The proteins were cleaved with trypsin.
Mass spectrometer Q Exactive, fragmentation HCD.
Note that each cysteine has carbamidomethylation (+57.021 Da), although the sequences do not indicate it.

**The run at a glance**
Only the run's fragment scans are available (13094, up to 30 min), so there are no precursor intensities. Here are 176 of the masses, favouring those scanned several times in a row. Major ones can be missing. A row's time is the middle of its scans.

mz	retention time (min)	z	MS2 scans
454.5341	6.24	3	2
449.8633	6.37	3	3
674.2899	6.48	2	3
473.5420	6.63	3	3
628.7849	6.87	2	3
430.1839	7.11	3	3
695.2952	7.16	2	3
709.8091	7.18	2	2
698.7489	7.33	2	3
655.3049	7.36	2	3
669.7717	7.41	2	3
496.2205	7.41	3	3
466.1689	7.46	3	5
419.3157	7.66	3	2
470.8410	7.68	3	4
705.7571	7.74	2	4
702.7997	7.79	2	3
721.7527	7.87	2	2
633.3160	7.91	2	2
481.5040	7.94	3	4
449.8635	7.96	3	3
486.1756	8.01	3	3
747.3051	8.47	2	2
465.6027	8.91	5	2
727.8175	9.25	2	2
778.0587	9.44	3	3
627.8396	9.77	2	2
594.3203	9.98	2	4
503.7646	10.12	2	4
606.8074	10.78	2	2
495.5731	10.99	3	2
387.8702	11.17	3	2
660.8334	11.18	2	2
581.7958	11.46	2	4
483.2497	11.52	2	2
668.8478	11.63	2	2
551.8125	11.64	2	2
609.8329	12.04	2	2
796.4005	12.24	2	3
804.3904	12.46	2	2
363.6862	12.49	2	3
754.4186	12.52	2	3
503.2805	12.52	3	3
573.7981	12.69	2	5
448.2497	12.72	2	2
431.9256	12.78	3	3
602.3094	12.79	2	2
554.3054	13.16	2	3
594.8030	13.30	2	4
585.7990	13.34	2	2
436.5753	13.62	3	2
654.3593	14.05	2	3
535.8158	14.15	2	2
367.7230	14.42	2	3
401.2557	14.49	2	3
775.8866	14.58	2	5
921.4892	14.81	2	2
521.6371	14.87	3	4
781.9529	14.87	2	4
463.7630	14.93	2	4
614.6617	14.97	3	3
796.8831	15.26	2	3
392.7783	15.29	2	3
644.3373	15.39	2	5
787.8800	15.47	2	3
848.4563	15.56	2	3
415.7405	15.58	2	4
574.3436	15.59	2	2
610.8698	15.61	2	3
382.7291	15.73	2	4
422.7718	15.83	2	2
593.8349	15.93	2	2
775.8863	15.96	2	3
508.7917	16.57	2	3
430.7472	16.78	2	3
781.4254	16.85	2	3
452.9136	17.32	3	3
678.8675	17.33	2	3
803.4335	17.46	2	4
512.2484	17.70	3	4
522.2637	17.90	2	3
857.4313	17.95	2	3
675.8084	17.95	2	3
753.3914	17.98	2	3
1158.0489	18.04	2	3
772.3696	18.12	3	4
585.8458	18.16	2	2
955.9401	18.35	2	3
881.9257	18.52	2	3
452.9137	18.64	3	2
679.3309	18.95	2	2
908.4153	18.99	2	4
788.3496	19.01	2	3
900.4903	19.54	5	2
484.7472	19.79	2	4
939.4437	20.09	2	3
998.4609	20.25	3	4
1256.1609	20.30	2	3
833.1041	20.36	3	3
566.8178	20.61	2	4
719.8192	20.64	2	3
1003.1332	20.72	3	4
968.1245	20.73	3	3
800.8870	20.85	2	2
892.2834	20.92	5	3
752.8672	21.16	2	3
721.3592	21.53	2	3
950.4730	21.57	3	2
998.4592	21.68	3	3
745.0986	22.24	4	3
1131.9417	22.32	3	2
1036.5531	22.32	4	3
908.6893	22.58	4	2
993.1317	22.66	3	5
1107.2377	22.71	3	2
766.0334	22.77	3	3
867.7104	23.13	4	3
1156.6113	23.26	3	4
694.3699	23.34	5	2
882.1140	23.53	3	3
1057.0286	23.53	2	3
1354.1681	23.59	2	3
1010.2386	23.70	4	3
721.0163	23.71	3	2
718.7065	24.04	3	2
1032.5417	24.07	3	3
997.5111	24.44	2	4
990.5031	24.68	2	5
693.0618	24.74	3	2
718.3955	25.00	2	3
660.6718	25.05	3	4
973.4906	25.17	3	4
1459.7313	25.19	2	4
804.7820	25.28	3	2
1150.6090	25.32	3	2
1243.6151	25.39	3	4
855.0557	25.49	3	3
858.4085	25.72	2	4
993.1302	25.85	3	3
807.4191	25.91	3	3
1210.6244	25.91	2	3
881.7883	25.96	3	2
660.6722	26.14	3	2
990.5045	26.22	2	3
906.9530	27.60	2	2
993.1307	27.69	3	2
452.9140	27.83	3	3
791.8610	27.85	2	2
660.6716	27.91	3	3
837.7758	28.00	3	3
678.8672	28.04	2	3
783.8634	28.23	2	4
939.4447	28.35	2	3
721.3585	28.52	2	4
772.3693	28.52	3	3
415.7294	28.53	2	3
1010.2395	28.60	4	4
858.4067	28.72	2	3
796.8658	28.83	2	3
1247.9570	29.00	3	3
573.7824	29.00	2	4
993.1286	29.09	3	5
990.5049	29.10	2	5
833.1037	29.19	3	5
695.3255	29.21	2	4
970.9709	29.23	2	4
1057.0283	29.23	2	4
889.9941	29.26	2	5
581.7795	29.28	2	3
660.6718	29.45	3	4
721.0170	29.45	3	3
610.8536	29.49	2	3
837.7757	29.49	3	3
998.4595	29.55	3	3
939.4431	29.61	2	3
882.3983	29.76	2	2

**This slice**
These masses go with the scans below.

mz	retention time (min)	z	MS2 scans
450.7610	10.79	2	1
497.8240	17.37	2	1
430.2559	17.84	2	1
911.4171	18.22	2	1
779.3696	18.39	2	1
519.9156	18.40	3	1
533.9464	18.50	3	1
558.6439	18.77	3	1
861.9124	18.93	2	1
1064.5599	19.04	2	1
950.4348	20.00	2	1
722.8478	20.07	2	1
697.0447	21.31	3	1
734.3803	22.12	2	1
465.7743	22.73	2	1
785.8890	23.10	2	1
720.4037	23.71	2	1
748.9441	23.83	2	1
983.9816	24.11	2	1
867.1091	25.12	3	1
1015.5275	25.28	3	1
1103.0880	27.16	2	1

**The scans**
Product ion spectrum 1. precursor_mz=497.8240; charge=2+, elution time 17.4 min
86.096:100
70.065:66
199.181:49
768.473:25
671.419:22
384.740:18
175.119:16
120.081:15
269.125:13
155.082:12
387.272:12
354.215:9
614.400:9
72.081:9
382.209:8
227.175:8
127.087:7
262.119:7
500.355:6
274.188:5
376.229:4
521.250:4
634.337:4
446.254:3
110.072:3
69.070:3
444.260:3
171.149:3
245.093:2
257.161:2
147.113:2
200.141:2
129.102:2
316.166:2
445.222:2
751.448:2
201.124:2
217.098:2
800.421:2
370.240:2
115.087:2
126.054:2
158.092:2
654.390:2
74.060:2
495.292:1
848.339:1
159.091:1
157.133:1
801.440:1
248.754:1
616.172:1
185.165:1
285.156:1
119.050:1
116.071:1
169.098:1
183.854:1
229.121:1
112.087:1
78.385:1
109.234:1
Ions assigned:
- imm(L/I), 86.096
- imm(P), 70.065
- a2, 199.181
- y7, 768.473
- y6, 671.419
- y7++, 384.740
- y1, 175.119
- internal-PGN, 269.125
- internal-PG, 155.082
- y3, 387.272
- y5, 614.400
- imm(V), 72.081
- internal-IPGN, 382.209
- b2, 227.175
- internal-PG-CO, 127.087
- y4, 500.355
- y2, 274.188
- y7-NH3++, 376.229
- y2-NH3, 257.161
- y7-NH3, 751.448
- y3-NH3, 370.240
- y1-NH3, 158.092
- y6-NH3, 654.390
- b5, 495.292
- internal-GNI, 285.156
- imm(R-NH3), 112.087
What it could be:
1) IIPGNIIVR 99%

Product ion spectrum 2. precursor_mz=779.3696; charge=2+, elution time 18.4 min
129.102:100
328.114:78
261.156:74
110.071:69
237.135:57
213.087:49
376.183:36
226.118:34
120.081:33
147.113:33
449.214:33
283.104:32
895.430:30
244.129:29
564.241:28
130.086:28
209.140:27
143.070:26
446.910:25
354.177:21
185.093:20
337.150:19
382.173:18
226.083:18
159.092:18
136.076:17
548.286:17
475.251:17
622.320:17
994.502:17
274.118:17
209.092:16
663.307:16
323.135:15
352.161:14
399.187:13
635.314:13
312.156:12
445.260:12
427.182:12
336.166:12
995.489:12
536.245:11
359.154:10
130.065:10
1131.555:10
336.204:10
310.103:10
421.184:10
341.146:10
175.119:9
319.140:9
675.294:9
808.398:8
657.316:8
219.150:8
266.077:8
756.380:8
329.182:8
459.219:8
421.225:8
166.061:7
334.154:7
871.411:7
Ions assigned:
- y1-H2O, 129.102
- b3, 328.114
- y2, 261.156
- imm(H), 110.071
- internal-VH, 237.135
- b2, 213.087
- y3, 376.183
- imm(F), 120.081
- y1, 147.113
- internal-PDVH, 449.214
- y7, 895.430
- y2-NH3, 244.129
- b5, 564.241
- y1-NH3, 130.086
- internal-VH-CO, 209.140
- a2, 185.093
- imm(W), 159.092
- internal-PDVHV, 548.286
- y4, 475.251
- y5, 622.320
- y8, 994.502
- internal-SW, 274.118
- b6, 663.307
- internal-DVH, 352.161
- a4, 399.187
- a6, 635.314
- internal-PDV, 312.156
- b4, 427.182
- a5, 536.245
- y3-NH3, 359.154
- y9, 1131.555
- internal-VHV, 336.204
- b3-H2O, 310.103
- internal-SWF, 421.184
- y6, 808.398
- internal-WF, 334.154
What it could be:
1) DPDVHVSWFVDNK 99%

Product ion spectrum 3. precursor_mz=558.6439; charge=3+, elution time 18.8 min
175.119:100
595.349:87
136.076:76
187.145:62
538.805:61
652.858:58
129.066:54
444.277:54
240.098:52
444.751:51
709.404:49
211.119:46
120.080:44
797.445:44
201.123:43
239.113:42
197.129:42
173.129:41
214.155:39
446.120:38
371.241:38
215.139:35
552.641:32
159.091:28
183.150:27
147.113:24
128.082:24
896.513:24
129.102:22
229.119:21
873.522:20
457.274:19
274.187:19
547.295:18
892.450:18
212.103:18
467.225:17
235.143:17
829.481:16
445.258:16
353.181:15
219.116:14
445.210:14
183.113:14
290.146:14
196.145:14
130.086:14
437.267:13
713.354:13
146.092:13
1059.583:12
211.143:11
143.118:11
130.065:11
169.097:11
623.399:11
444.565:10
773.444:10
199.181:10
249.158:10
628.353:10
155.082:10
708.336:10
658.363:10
Ions assigned:
- y1, 175.119
- y9++, 595.349
- imm(Y), 136.076
- y8++, 538.805
- y10++, 652.858
- b2-NH3, 240.098
- y11++, 709.404
- y6-NH3, 797.445
- internal-LD-CO, 201.123
- b2-H2O, 239.113
- internal-PV, 197.129
- y3, 371.241
- parent-H2O+++, 552.641
- y7-NH3, 896.513
- internal-LD, 229.119
- y7++, 457.274
- y2, 274.187
- b4-H2O, 467.225
- b3-NH3, 353.181
- y8-NH3, 1059.583
What it could be:
1) QQLDLYVCLR[Methyl]PVR 85%

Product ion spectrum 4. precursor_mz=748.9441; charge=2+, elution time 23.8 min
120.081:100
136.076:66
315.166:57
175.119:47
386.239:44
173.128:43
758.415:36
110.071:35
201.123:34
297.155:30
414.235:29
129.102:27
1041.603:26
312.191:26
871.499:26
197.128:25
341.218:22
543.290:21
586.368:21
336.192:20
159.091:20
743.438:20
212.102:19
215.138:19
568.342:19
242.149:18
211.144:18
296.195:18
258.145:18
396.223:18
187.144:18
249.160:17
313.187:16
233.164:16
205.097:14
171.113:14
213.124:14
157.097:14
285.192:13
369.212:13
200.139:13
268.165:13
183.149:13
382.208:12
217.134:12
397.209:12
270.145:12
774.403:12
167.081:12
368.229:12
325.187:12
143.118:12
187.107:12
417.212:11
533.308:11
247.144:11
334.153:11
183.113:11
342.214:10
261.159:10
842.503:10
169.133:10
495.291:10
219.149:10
Ions assigned:
- y1, 175.119
- y7, 758.415
- y10, 1041.603
- y8, 871.499
- b2-H2O, 197.128
- y5, 586.368
- b2, 215.138
- b3-H2O, 296.195
- a2, 187.144
- b6-H2O, 495.291
What it could be:
1) LTVAAGLLGDIVQAR 90%

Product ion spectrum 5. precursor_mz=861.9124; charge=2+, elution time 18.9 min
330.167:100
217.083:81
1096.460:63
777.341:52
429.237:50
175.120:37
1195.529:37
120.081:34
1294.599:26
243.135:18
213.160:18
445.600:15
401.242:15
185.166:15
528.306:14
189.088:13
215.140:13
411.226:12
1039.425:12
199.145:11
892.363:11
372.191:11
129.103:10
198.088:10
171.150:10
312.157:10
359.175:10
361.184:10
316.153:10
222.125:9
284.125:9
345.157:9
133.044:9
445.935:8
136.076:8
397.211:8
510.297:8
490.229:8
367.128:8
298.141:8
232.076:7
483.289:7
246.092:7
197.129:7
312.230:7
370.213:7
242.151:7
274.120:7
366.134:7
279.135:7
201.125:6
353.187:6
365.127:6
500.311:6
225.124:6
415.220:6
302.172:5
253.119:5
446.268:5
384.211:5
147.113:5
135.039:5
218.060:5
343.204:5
Ions assigned:
- b3, 330.167
- b2, 217.083
- y10, 1096.460
- y7, 777.341
- b4, 429.237
- y1, 175.120
- y11, 1195.529
- imm(F), 120.081
- y12, 1294.599
- internal-EL, 243.135
- internal-LV, 213.160
- a4, 401.242
- internal-LV-CO, 185.166
- b5, 528.306
- a2, 189.088
- internal-EL-CO, 215.140
- b4-H2O, 411.226
- internal-VV, 199.145
- y8, 892.363
- internal-VV-CO, 171.150
- b3-H2O, 312.157
- y3, 361.184
- b5-H2O, 510.297
- y4, 490.229
- internal-LVV, 312.230
- a5, 500.311
- internal-EL-H2O, 225.124
- a3, 302.172
What it could be:
1) SELVVVGFDGTEEADR 99%

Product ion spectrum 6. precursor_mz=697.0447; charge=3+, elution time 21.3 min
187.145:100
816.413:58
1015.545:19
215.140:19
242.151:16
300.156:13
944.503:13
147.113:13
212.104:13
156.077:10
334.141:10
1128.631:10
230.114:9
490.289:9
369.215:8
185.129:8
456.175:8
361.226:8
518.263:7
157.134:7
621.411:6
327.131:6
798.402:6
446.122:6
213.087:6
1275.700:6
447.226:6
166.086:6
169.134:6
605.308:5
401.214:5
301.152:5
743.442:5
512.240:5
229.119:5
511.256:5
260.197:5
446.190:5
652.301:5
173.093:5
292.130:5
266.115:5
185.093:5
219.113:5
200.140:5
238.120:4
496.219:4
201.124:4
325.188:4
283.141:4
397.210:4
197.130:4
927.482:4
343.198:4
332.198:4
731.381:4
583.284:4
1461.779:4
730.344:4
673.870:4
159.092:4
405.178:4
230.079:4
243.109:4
Ions assigned:
- a2, 187.145
- y7, 816.413
- y9, 1015.545
- b2, 215.140
- internal-LQ, 242.151
- internal-AID, 300.156
- y8, 944.503
- y1, 147.113
- internal-PN, 212.104
- internal-DAF, 334.141
- y10, 1128.631
- internal-QT, 230.114
- y4, 490.289
- internal-AI, 185.129
- internal-PNDE, 456.175
- internal-AI-CO, 157.134
- internal-PND, 327.131
- y7-H2O, 798.402
- y11, 1275.700
- internal-IDAF, 447.226
- internal-QTA, 301.152
- internal-ID, 229.119
- y2, 260.197
- internal-TA, 173.093
- internal-AF, 219.113
- internal-AK, 200.140
- internal-ID-CO, 201.124
- b3-H2O, 325.188
- internal-QTA-H2O, 283.141
- b2-H2O, 197.130
- y8-NH3, 927.482
- b3, 343.198
- internal-AFL, 332.198
- y13++, 731.381
- y12++, 673.870
- internal-ND, 230.079
What it could be:
1) TLQTAIDAFLAKPNDETLK 99%

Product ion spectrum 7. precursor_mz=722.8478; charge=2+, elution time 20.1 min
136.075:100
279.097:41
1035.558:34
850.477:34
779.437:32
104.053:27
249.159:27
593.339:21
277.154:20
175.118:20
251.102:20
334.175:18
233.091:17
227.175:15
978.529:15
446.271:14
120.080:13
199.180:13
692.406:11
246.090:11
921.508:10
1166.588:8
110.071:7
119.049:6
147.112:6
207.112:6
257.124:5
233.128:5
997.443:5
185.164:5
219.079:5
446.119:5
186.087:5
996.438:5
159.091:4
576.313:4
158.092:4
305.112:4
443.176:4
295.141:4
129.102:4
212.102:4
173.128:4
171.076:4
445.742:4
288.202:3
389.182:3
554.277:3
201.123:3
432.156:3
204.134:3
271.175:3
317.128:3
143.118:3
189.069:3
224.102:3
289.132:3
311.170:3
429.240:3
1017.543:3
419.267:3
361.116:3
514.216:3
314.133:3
Ions assigned:
- imm(Y), 136.075
- b2, 279.097
- y11, 1035.558
- y8, 850.477
- y7, 779.437
- imm(M), 104.053
- y5, 593.339
- y1, 175.118
- a2, 251.102
- internal-SVF, 334.175
- y10, 978.529
- y4, 446.271
- imm(F), 120.080
- y6, 692.406
- internal-MGG, 246.090
- y9, 921.508
- y12, 1166.588
- internal-GGAA, 257.124
- internal-GGA, 186.087
- y5-NH3, 576.313
- y1-NH3, 158.092
- y2, 288.202
- y2-NH3, 271.175
- internal-MGGA, 317.128
- internal-MG, 189.069
- y4-NH3, 429.240
- y11-H2O, 1017.543
- internal-DMGG, 361.116
What it could be:
1) YDMGGAASVFGTLR 99%

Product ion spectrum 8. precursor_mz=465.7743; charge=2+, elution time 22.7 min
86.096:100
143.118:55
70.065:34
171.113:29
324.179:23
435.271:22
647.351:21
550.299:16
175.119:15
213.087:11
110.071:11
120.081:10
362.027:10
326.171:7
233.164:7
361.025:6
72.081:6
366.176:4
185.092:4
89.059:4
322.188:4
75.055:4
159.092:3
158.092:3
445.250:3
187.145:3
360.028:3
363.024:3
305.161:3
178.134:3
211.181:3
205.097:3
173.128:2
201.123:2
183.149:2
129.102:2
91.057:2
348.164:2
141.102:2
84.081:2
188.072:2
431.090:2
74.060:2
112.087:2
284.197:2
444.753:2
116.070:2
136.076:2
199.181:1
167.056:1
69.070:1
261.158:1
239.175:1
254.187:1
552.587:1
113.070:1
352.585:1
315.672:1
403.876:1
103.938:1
Ions assigned:
- imm(L/I), 86.096
- a2, 143.118
- imm(P), 70.065
- b2, 171.113
- y5++, 324.179
- y3, 435.271
- y5, 647.351
- y4, 550.299
- y1, 175.119
- internal-PD, 213.087
- imm(F), 120.081
- internal-LPD, 326.171
- internal-LF-CO, 233.164
- internal-PD-CO, 185.092
- y2, 322.188
- y1-NH3, 158.092
- y2-NH3, 305.161
- imm(R-NH3), 112.087
- b3, 284.197
- internal-LF, 261.158
What it could be:
1) GILPDLFR 99%

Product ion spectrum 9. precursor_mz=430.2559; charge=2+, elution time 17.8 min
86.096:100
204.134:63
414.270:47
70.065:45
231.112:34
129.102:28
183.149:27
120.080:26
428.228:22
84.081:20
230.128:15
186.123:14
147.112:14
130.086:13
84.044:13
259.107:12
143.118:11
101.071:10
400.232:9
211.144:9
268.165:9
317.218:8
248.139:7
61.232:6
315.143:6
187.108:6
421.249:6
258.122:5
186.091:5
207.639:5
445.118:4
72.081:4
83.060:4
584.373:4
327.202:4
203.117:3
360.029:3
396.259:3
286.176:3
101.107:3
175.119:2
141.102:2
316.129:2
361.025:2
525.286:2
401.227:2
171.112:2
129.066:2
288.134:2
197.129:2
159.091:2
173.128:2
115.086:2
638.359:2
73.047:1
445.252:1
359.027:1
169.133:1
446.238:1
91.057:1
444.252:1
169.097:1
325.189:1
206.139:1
Ions assigned:
- imm(L/I), 86.096
- y2, 204.134
- y4, 414.270
- imm(P), 70.065
- y1-H2O, 129.102
- internal-LP-CO, 183.149
- imm(F), 120.080
- b4-H2O, 428.228
- imm(K-NH3), 84.081
- y2-H2O, 186.123
- y1, 147.112
- y1-NH3, 130.086
- imm(Q-NH3), 84.044
- b2-NH3, 259.107
- internal-GL-CO, 143.118
- a1, 101.071
- internal-LP, 211.144
- internal-GLP, 268.165
- y3, 317.218
- a2, 248.139
- b3-H2O, 315.143
- y2-NH3, 187.108
- parent-H2O++, 421.249
- b2-H2O, 258.122
- y4++, 207.639
- y6, 584.373
- y4-H2O, 396.259
- imm(K), 101.107
- b3-NH3, 316.129
- internal-GL, 171.112
- b6-H2O, 638.359
- b4, 446.238
What it could be:
1) QFGLPIGK 99%

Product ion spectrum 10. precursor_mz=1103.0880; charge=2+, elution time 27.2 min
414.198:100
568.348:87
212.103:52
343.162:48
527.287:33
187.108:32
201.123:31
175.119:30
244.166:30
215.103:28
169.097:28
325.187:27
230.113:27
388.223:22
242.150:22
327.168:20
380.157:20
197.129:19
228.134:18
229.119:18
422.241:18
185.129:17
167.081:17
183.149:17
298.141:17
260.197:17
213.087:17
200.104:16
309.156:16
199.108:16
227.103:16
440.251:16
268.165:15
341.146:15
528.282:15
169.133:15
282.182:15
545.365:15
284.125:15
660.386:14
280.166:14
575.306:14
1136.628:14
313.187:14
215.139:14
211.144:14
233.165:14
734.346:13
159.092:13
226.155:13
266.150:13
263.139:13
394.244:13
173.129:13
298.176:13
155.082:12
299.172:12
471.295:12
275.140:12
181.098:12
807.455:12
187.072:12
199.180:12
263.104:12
Ions assigned:
- b4, 414.198
- b3, 343.162
- b5, 527.287
- a2, 187.108
- b2, 215.103
- y2, 260.197
- y5, 545.365
- y6, 660.386
- y10, 1136.628
- internal-QAL, 313.187
- internal-VQA, 299.172
- y7, 807.455
What it could be:
1) DVQALIQTAETIDFDATLLK 90%

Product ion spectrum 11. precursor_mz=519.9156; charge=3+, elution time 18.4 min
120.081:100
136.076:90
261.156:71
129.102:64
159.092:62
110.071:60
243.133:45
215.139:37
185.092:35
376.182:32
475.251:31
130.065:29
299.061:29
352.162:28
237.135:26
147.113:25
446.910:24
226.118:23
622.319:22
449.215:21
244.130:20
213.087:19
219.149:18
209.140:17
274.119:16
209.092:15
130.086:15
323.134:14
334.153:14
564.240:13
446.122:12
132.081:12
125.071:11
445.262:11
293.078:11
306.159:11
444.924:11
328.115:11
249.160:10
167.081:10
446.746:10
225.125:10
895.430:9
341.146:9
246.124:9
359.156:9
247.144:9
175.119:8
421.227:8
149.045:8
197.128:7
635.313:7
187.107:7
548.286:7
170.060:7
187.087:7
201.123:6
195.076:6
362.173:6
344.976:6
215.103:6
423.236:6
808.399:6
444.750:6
Same neutral mass as scan 2, in a different charge state and at about the same time. Shared peaks include that scan's b5, y1, y2, y3, y4, y5, y6 and y7.
Ions assigned:
- imm(F), 120.081
- y2, 261.156
- y1-H2O, 129.102
- imm(W), 159.092
- imm(H), 110.071
- a2, 185.092
- y3, 376.182
- y4, 475.251
- internal-DVH, 352.162
- internal-VH, 237.135
- y1, 147.113
- y5, 622.319
- internal-PDVH, 449.215
- y2-NH3, 244.130
- b2, 213.087
- internal-FV-CO, 219.149
- internal-VH-CO, 209.140
- internal-SW, 274.119
- y1-NH3, 130.086
- internal-WF, 334.153
- b5, 564.240
- internal-WF-CO, 306.159
- b3, 328.115
- y7, 895.430
- internal-SW-CO, 246.124
- y3-NH3, 359.156
- internal-FV, 247.144
- internal-PDVHVS, 635.313
- internal-VS, 187.107
- internal-PDVHV, 548.286
- b2-H2O, 195.076
- internal-FVD, 362.173
- internal-DV, 215.103
- internal-VHVS, 423.236
- y6, 808.399
What it could be:
1) DPDVHVSWFVDNK 99%

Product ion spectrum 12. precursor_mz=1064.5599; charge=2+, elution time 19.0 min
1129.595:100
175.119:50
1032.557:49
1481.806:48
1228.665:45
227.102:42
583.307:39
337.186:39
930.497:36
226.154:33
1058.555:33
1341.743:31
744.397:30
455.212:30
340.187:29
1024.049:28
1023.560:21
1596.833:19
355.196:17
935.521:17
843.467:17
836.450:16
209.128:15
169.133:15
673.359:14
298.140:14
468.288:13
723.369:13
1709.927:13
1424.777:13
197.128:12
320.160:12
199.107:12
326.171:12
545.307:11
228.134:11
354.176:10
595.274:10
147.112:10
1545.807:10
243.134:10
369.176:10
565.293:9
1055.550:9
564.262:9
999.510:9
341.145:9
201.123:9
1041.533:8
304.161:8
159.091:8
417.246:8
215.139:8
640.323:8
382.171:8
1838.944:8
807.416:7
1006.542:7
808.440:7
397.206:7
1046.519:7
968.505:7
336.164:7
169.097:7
Ions assigned:
- y10, 1129.595
- y1, 175.119
- parent-CH4SO++, 1032.557
- y14-CH4SO, 1481.806
- y11, 1228.665
- internal-PE, 227.102
- b5, 583.307
- b3-H2O, 337.186
- y8, 930.497
- b2, 226.154
- y9, 1058.555
- y12, 1341.743
- y6, 744.397
- internal-PELD, 455.212
- internal-PEL, 340.187
- y15-CH4SO, 1596.833
- b3, 355.196
- b9-CH4SO, 935.521
- y7, 843.467
- b8-CH4SO, 836.450
- b2-NH3, 209.128
- y5, 673.359
- b7-CH4SO, 723.369
- y13-CH4SO, 1424.777
- internal-PE-CO, 199.107
- y4, 545.307
- y14, 1545.807
- internal-EL, 243.134
- y10++, 565.293
- parent-H2O++, 1055.550
- b9, 999.510
- y9-NH3, 1041.533
- y2, 304.161
- y3, 417.246
- internal-EL-CO, 215.139
- b6, 640.323
- b18-H2O++, 968.505
What it could be:
1) KPELDGM[Oxidation]LVAQSVAQQLER 99%

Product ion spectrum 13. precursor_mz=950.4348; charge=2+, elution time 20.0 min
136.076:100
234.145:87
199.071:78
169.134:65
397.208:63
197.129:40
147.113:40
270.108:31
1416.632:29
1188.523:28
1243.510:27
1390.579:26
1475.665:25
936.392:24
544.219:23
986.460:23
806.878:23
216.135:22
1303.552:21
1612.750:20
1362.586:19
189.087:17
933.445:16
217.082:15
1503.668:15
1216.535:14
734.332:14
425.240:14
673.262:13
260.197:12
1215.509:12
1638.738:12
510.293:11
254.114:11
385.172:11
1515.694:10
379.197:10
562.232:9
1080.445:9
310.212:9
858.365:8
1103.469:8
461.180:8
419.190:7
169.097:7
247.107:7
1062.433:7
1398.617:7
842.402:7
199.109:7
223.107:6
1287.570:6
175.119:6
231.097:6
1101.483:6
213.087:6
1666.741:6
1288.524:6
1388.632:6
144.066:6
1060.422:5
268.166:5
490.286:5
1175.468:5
Ions assigned:
- imm(Y), 136.076
- y2, 234.145
- b2-H2O, 199.071
- internal-PV-CO, 169.134
- y3, 397.208
- internal-PV, 197.129
- y1, 147.113
- b3-H2O, 270.108
- y12, 1416.632
- b12, 1243.510
- b13, 1390.579
- a14, 1475.665
- b9, 936.392
- y14++, 806.878
- y2-H2O, 216.135
- y11, 1303.552
- y14, 1612.750
- a13, 1362.586
- a2, 189.087
- b2, 217.082
- b14, 1503.668
- b7, 734.332
- a12, 1215.509
- y4, 510.293
- b4, 385.172
- y13, 1515.694
- y3-H2O, 379.197
- b11, 1080.445
- internal-PVL, 310.212
- internal-AP, 169.097
- b11-H2O, 1062.433
- y12-H2O, 1398.617
- y15++, 842.402
- internal-APV, 268.166
What it could be:
1) DTAPVLDSDGSYFIYSK plus a sodium ion in place of a proton (+21.982 Da), site not determined 90%

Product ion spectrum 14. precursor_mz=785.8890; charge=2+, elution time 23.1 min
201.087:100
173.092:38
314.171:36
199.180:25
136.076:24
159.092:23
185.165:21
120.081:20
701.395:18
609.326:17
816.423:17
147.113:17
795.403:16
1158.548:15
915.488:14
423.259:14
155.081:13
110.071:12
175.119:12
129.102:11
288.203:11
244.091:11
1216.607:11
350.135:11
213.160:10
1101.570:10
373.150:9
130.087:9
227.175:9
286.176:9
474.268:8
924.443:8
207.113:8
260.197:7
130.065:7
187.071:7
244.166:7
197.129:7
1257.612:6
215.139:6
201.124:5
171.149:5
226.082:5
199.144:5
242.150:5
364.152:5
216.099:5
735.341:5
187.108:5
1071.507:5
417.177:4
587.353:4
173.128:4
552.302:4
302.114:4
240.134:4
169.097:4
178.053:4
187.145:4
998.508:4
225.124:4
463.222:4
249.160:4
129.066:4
Ions assigned:
- b2, 201.087
- a2, 173.092
- b3, 314.171
- imm(Y), 136.076
- imm(W), 159.092
- internal-IV-CO, 185.165
- imm(F), 120.081
- y5, 609.326
- y1, 147.113
- y6, 795.403
- y9, 1158.548
- y3, 423.259
- y1-H2O, 129.102
- internal-GEY, 350.135
- internal-IV, 213.160
- internal-EWG, 373.150
- y1-NH3, 130.087
- a3, 286.176
- y7, 924.443
- y2, 260.197
- internal-GE, 187.071
- y10, 1257.612
- internal-SFE, 364.152
- internal-VS, 187.108
- y8, 1071.507
- y4, 552.302
- internal-VS-H2O, 169.097
What it could be:
1) AEIVSFEWGEYLK 90%

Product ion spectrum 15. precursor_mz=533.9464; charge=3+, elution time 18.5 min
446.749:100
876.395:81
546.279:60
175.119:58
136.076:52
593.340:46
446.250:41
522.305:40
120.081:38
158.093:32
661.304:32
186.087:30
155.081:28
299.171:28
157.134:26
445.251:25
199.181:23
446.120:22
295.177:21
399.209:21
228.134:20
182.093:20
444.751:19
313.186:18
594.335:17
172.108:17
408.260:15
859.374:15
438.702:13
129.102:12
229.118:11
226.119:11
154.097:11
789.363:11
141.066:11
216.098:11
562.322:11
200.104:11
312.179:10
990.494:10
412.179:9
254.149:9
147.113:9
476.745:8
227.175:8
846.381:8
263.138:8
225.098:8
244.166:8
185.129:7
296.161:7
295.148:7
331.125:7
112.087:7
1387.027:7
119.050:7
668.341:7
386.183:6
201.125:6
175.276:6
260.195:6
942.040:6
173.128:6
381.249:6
Ions assigned:
- y7, 876.395
- y4, 546.279
- y1, 175.119
- b6-H2O, 593.340
- b5-H2O, 522.305
- imm(F), 120.081
- y1-NH3, 158.093
- y5, 661.304
- internal-NA, 186.087
- internal-INA, 299.171
- internal-AL-CO, 157.134
- internal-LI-CO, 199.181
- b3-H2O, 295.177
- y3, 399.209
- internal-IN, 228.134
- b2-H2O, 182.093
- b3, 313.186
- a2, 172.108
- b4-H2O, 408.260
- y7-NH3, 859.374
- y7++, 438.702
- y6, 789.363
- internal-SQ, 216.098
- b2, 200.104
- y2, 312.179
- internal-LI, 227.175
- internal-SH, 225.098
- internal-AL, 185.129
- b3-NH3, 296.161
- y2-NH3, 295.148
- internal-SQD, 331.125
- imm(R-NH3), 112.087
- y6-H2O++, 386.183
- internal-IS, 201.125
- internal-IS-CO, 173.128
What it could be:
1) QALINAISQDFSHR 99%

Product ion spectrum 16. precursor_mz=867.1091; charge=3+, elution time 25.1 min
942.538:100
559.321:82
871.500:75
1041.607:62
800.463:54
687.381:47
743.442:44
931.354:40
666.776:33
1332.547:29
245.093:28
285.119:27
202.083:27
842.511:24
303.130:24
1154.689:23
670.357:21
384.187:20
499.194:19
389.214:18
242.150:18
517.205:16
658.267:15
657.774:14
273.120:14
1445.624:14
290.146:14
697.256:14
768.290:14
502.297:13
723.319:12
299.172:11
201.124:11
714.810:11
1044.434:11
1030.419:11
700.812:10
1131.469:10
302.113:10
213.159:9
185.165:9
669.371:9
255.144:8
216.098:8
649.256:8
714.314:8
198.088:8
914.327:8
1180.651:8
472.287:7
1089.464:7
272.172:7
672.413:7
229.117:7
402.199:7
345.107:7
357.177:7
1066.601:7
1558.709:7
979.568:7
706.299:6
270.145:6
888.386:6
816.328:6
Ions assigned:
- y9, 942.538
- y5, 559.321
- y8, 871.500
- y10, 1041.607
- y7, 800.463
- y6, 687.381
- b12++, 666.776
- b12, 1332.547
- b3-H2O, 285.119
- b2, 202.083
- b3, 303.130
- y11, 1154.689
- y6-NH3, 670.357
- b4-H2O, 384.187
- y3, 389.214
- internal-LQ, 242.150
- b12-NH3++, 658.267
- b12-H2O++, 657.774
- y2-NH3, 273.120
- b13, 1445.624
- y2, 290.146
- y4, 502.297
- b13++, 723.319
- internal-LQG, 299.172
- internal-TV, 201.124
- b13-NH3++, 714.810
- internal-LV, 213.159
- internal-LV-CO, 185.165
- y6-H2O, 669.371
- internal-NT, 216.098
- b13-H2O++, 714.314
- internal-NT-H2O, 198.088
- b10, 1089.464
- internal-DL, 229.117
- b4, 402.199
- internal-QDL, 357.177
- b14, 1558.709
- b8, 888.386
What it could be:
1) SNTVYAHDSNQDLLVAALQGLVDR 99%

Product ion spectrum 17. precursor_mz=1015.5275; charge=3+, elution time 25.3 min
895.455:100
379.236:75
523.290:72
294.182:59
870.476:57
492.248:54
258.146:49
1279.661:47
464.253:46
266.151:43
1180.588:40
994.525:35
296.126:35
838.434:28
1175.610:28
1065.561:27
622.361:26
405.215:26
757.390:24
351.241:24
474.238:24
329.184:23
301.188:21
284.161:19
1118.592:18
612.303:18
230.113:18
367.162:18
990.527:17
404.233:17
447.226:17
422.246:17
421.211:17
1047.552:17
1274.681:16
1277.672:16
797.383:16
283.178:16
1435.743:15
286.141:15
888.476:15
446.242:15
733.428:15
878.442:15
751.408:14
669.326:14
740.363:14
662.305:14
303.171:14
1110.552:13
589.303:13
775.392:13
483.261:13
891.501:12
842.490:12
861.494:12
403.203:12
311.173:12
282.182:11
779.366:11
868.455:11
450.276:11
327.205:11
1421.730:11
Ions assigned:
- y8, 895.455
- internal-PPAL, 379.236
- y4, 523.290
- y2, 294.182
- b9, 870.476
- b5, 492.248
- b3, 258.146
- y12, 1279.661
- a5, 464.253
- internal-APP, 266.151
- y11, 1180.588
- y9, 994.525
- y7, 838.434
- y10, 1065.561
- y5, 622.361
- y3-NH3, 405.215
- b8, 757.390
- b5-H2O, 474.238
- internal-VTQ, 329.184
- internal-TQ, 230.113
- y3-H2O, 404.233
- y3, 422.246
- b4, 421.211
- y10-H2O, 1047.552
- y14, 1435.743
- internal-VDA, 286.141
- y6, 751.408
- y5-NH3++, 303.171
- b6, 589.303
- internal-PSGLGA, 483.261
- b4-H2O, 403.203
- internal-VTQ-H2O, 311.173
- internal-PAL, 282.182
- internal-AGVV, 327.205
What it could be:
1) SGLYAPPALPSGLGAEGAGVVDAVGSEVTQFK 99%

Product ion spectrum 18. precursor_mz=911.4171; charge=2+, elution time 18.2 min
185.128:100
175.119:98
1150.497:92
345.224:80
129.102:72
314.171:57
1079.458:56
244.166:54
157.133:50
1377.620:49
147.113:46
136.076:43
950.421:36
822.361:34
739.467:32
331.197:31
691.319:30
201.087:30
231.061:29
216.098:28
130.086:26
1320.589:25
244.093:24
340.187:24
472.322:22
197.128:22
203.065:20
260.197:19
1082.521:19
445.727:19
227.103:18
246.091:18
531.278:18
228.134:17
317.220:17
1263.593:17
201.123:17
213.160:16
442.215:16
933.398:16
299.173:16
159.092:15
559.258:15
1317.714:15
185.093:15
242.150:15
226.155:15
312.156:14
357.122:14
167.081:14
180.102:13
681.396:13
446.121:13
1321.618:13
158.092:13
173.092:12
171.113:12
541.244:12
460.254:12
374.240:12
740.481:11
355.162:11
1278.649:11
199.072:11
Ions assigned: none
What it could be: none found

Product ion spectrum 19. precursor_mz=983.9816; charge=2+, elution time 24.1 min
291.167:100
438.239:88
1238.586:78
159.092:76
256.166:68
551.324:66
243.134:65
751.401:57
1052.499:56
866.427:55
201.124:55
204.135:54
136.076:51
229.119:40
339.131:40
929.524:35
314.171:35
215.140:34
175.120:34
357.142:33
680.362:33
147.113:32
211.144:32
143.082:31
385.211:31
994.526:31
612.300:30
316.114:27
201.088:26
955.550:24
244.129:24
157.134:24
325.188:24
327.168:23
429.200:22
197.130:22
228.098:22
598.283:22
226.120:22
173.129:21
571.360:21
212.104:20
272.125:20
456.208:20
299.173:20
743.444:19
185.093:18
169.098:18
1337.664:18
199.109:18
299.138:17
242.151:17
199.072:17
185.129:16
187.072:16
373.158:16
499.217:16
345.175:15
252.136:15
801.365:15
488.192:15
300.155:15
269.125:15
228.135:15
Ions assigned:
- y3, 291.167
- y4, 438.239
- y10, 1238.586
- imm(W), 159.092
- b3, 256.166
- y5, 551.324
- internal-IE, 243.134
- y7, 751.401
- y9, 1052.499
- y8, 866.427
- internal-TV, 201.124
- y2, 204.135
- internal-AIE, 314.171
- internal-IE-CO, 215.140
- y6, 680.362
- y1, 147.113
- b2, 143.082
- b4, 385.211
- b7-H2O, 612.300
- internal-DAE, 316.114
- internal-AE, 201.088
- internal-AI-CO, 157.134
- internal-DAEL, 429.200
- internal-TV-CO, 173.129
- y11, 1337.664
- internal-AI, 185.129
- internal-DA, 187.072
- internal-WWD, 488.192
What it could be:
1) AAIESGTVWWDAELFSGK 99%

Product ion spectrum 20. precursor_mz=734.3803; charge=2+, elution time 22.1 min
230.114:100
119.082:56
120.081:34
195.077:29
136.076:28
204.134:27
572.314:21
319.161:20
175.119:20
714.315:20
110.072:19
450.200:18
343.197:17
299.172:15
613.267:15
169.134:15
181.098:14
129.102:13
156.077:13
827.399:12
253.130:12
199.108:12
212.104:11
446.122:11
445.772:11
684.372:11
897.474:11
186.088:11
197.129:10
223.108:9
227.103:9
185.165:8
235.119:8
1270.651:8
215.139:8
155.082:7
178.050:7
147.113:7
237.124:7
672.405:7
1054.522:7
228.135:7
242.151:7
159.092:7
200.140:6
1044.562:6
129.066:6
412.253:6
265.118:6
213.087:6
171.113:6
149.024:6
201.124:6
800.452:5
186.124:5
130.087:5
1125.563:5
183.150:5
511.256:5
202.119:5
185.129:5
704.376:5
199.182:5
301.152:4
Ions assigned:
- b2, 230.114
- imm(Y), 136.076
- y2, 204.134
- y3, 319.161
- y6, 714.315
- y4, 450.200
- b3, 343.197
- internal-LAN, 299.172
- y5, 613.267
- y1-H2O, 129.102
- y7, 827.399
- b2-H2O, 212.104
- y1, 147.113
- y9, 1054.522
- internal-LANL, 412.253
- b2-NH3, 213.087
- y2-H2O, 186.124
- y1-NH3, 130.087
- y10, 1125.563
- b5-NH3, 511.256
- a2, 202.119
- y3-H2O, 301.152
What it could be:
1) TQLANLLTYMDGK 99%

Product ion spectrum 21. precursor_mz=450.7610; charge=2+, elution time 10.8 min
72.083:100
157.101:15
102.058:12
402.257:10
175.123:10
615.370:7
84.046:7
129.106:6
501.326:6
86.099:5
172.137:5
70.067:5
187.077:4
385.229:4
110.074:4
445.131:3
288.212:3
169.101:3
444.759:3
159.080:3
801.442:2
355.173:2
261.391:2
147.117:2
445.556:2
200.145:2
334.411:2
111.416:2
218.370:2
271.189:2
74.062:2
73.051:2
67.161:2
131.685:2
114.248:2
Ions assigned: none
What it could be: unassigned

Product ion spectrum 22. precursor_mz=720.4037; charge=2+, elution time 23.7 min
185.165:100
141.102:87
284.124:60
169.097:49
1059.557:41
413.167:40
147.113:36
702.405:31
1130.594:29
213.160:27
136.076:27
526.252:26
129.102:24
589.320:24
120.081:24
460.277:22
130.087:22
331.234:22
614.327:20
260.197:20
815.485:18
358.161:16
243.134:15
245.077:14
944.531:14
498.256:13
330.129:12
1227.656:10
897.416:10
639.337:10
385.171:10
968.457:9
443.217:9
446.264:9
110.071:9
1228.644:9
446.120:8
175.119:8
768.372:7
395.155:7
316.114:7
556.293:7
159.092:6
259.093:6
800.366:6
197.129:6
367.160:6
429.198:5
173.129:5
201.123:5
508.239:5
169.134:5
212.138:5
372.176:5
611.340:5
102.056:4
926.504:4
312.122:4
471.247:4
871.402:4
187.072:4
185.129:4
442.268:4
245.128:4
Ions assigned:
- a2, 185.165
- internal-PA-CO, 141.102
- internal-PAD, 284.124
- internal-PA, 169.097
- y9, 1059.557
- internal-PADE, 413.167
- y1, 147.113
- y6, 702.405
- y10, 1130.594
- b2, 213.160
- internal-PADEL, 526.252
- y1-H2O, 129.102
- y5, 589.320
- y4, 460.277
- y1-NH3, 130.087
- y3, 331.234
- y11++, 614.327
- y2, 260.197
- y7, 815.485
- internal-DEL, 358.161
- internal-EL, 243.134
- internal-DE, 245.077
- y8, 944.531
- internal-EEA, 330.129
- y11, 1227.656
- internal-PADELL, 639.337
- internal-LEEA, 443.217
- internal-ADE, 316.114
- internal-EE, 259.093
- internal-VP, 197.129
- internal-ADEL, 429.198
- internal-VP-CO, 169.134
- internal-LEE, 372.176
- imm(E), 102.056
- internal-EEA-H2O, 312.122
- internal-DELL, 471.247
- internal-AD, 187.072
- internal-AL, 185.129
- y4-H2O, 442.268
What it could be:
1) IVPADELLEEALK 99%

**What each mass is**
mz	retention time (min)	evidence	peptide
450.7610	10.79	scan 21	unassigned
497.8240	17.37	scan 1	IIPGNIIVR
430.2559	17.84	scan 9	QFGLPIGK
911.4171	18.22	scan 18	unassigned
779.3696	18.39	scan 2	DPDVHVSWFVDNK
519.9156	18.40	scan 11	DPDVHVSWFVDNK
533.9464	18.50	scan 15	QALINAISQDFSHR
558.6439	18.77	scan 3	QQLDLYVCLR[Methyl]PVR
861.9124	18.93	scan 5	SELVVVGFDGTEEADR
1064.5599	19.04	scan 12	KPELDGM[Oxidation]LVAQSVAQQLER
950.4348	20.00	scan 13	DTAPVLDSDGSYFIYSK with a sodium ion in place of a proton (+21.982 Da); the site is not settled
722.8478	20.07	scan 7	YDMGGAASVFGTLR
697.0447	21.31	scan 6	TLQTAIDAFLAKPNDETLK
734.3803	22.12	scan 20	TQLANLLTYMDGK
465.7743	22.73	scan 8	GILPDLFR
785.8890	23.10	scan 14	AEIVSFEWGEYLK
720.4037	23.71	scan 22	IVPADELLEEALK
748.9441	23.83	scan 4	LTVAAGLLGDIVQAR
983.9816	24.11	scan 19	AAIESGTVWWDAELFSGK
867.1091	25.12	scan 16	SNTVYAHDSNQDLLVAALQGLVDR
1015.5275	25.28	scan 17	SGLYAPPALPSGLGAEGAGVVDAVGSEVTQFK
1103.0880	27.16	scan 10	DVQALIQTAETIDFDATLLK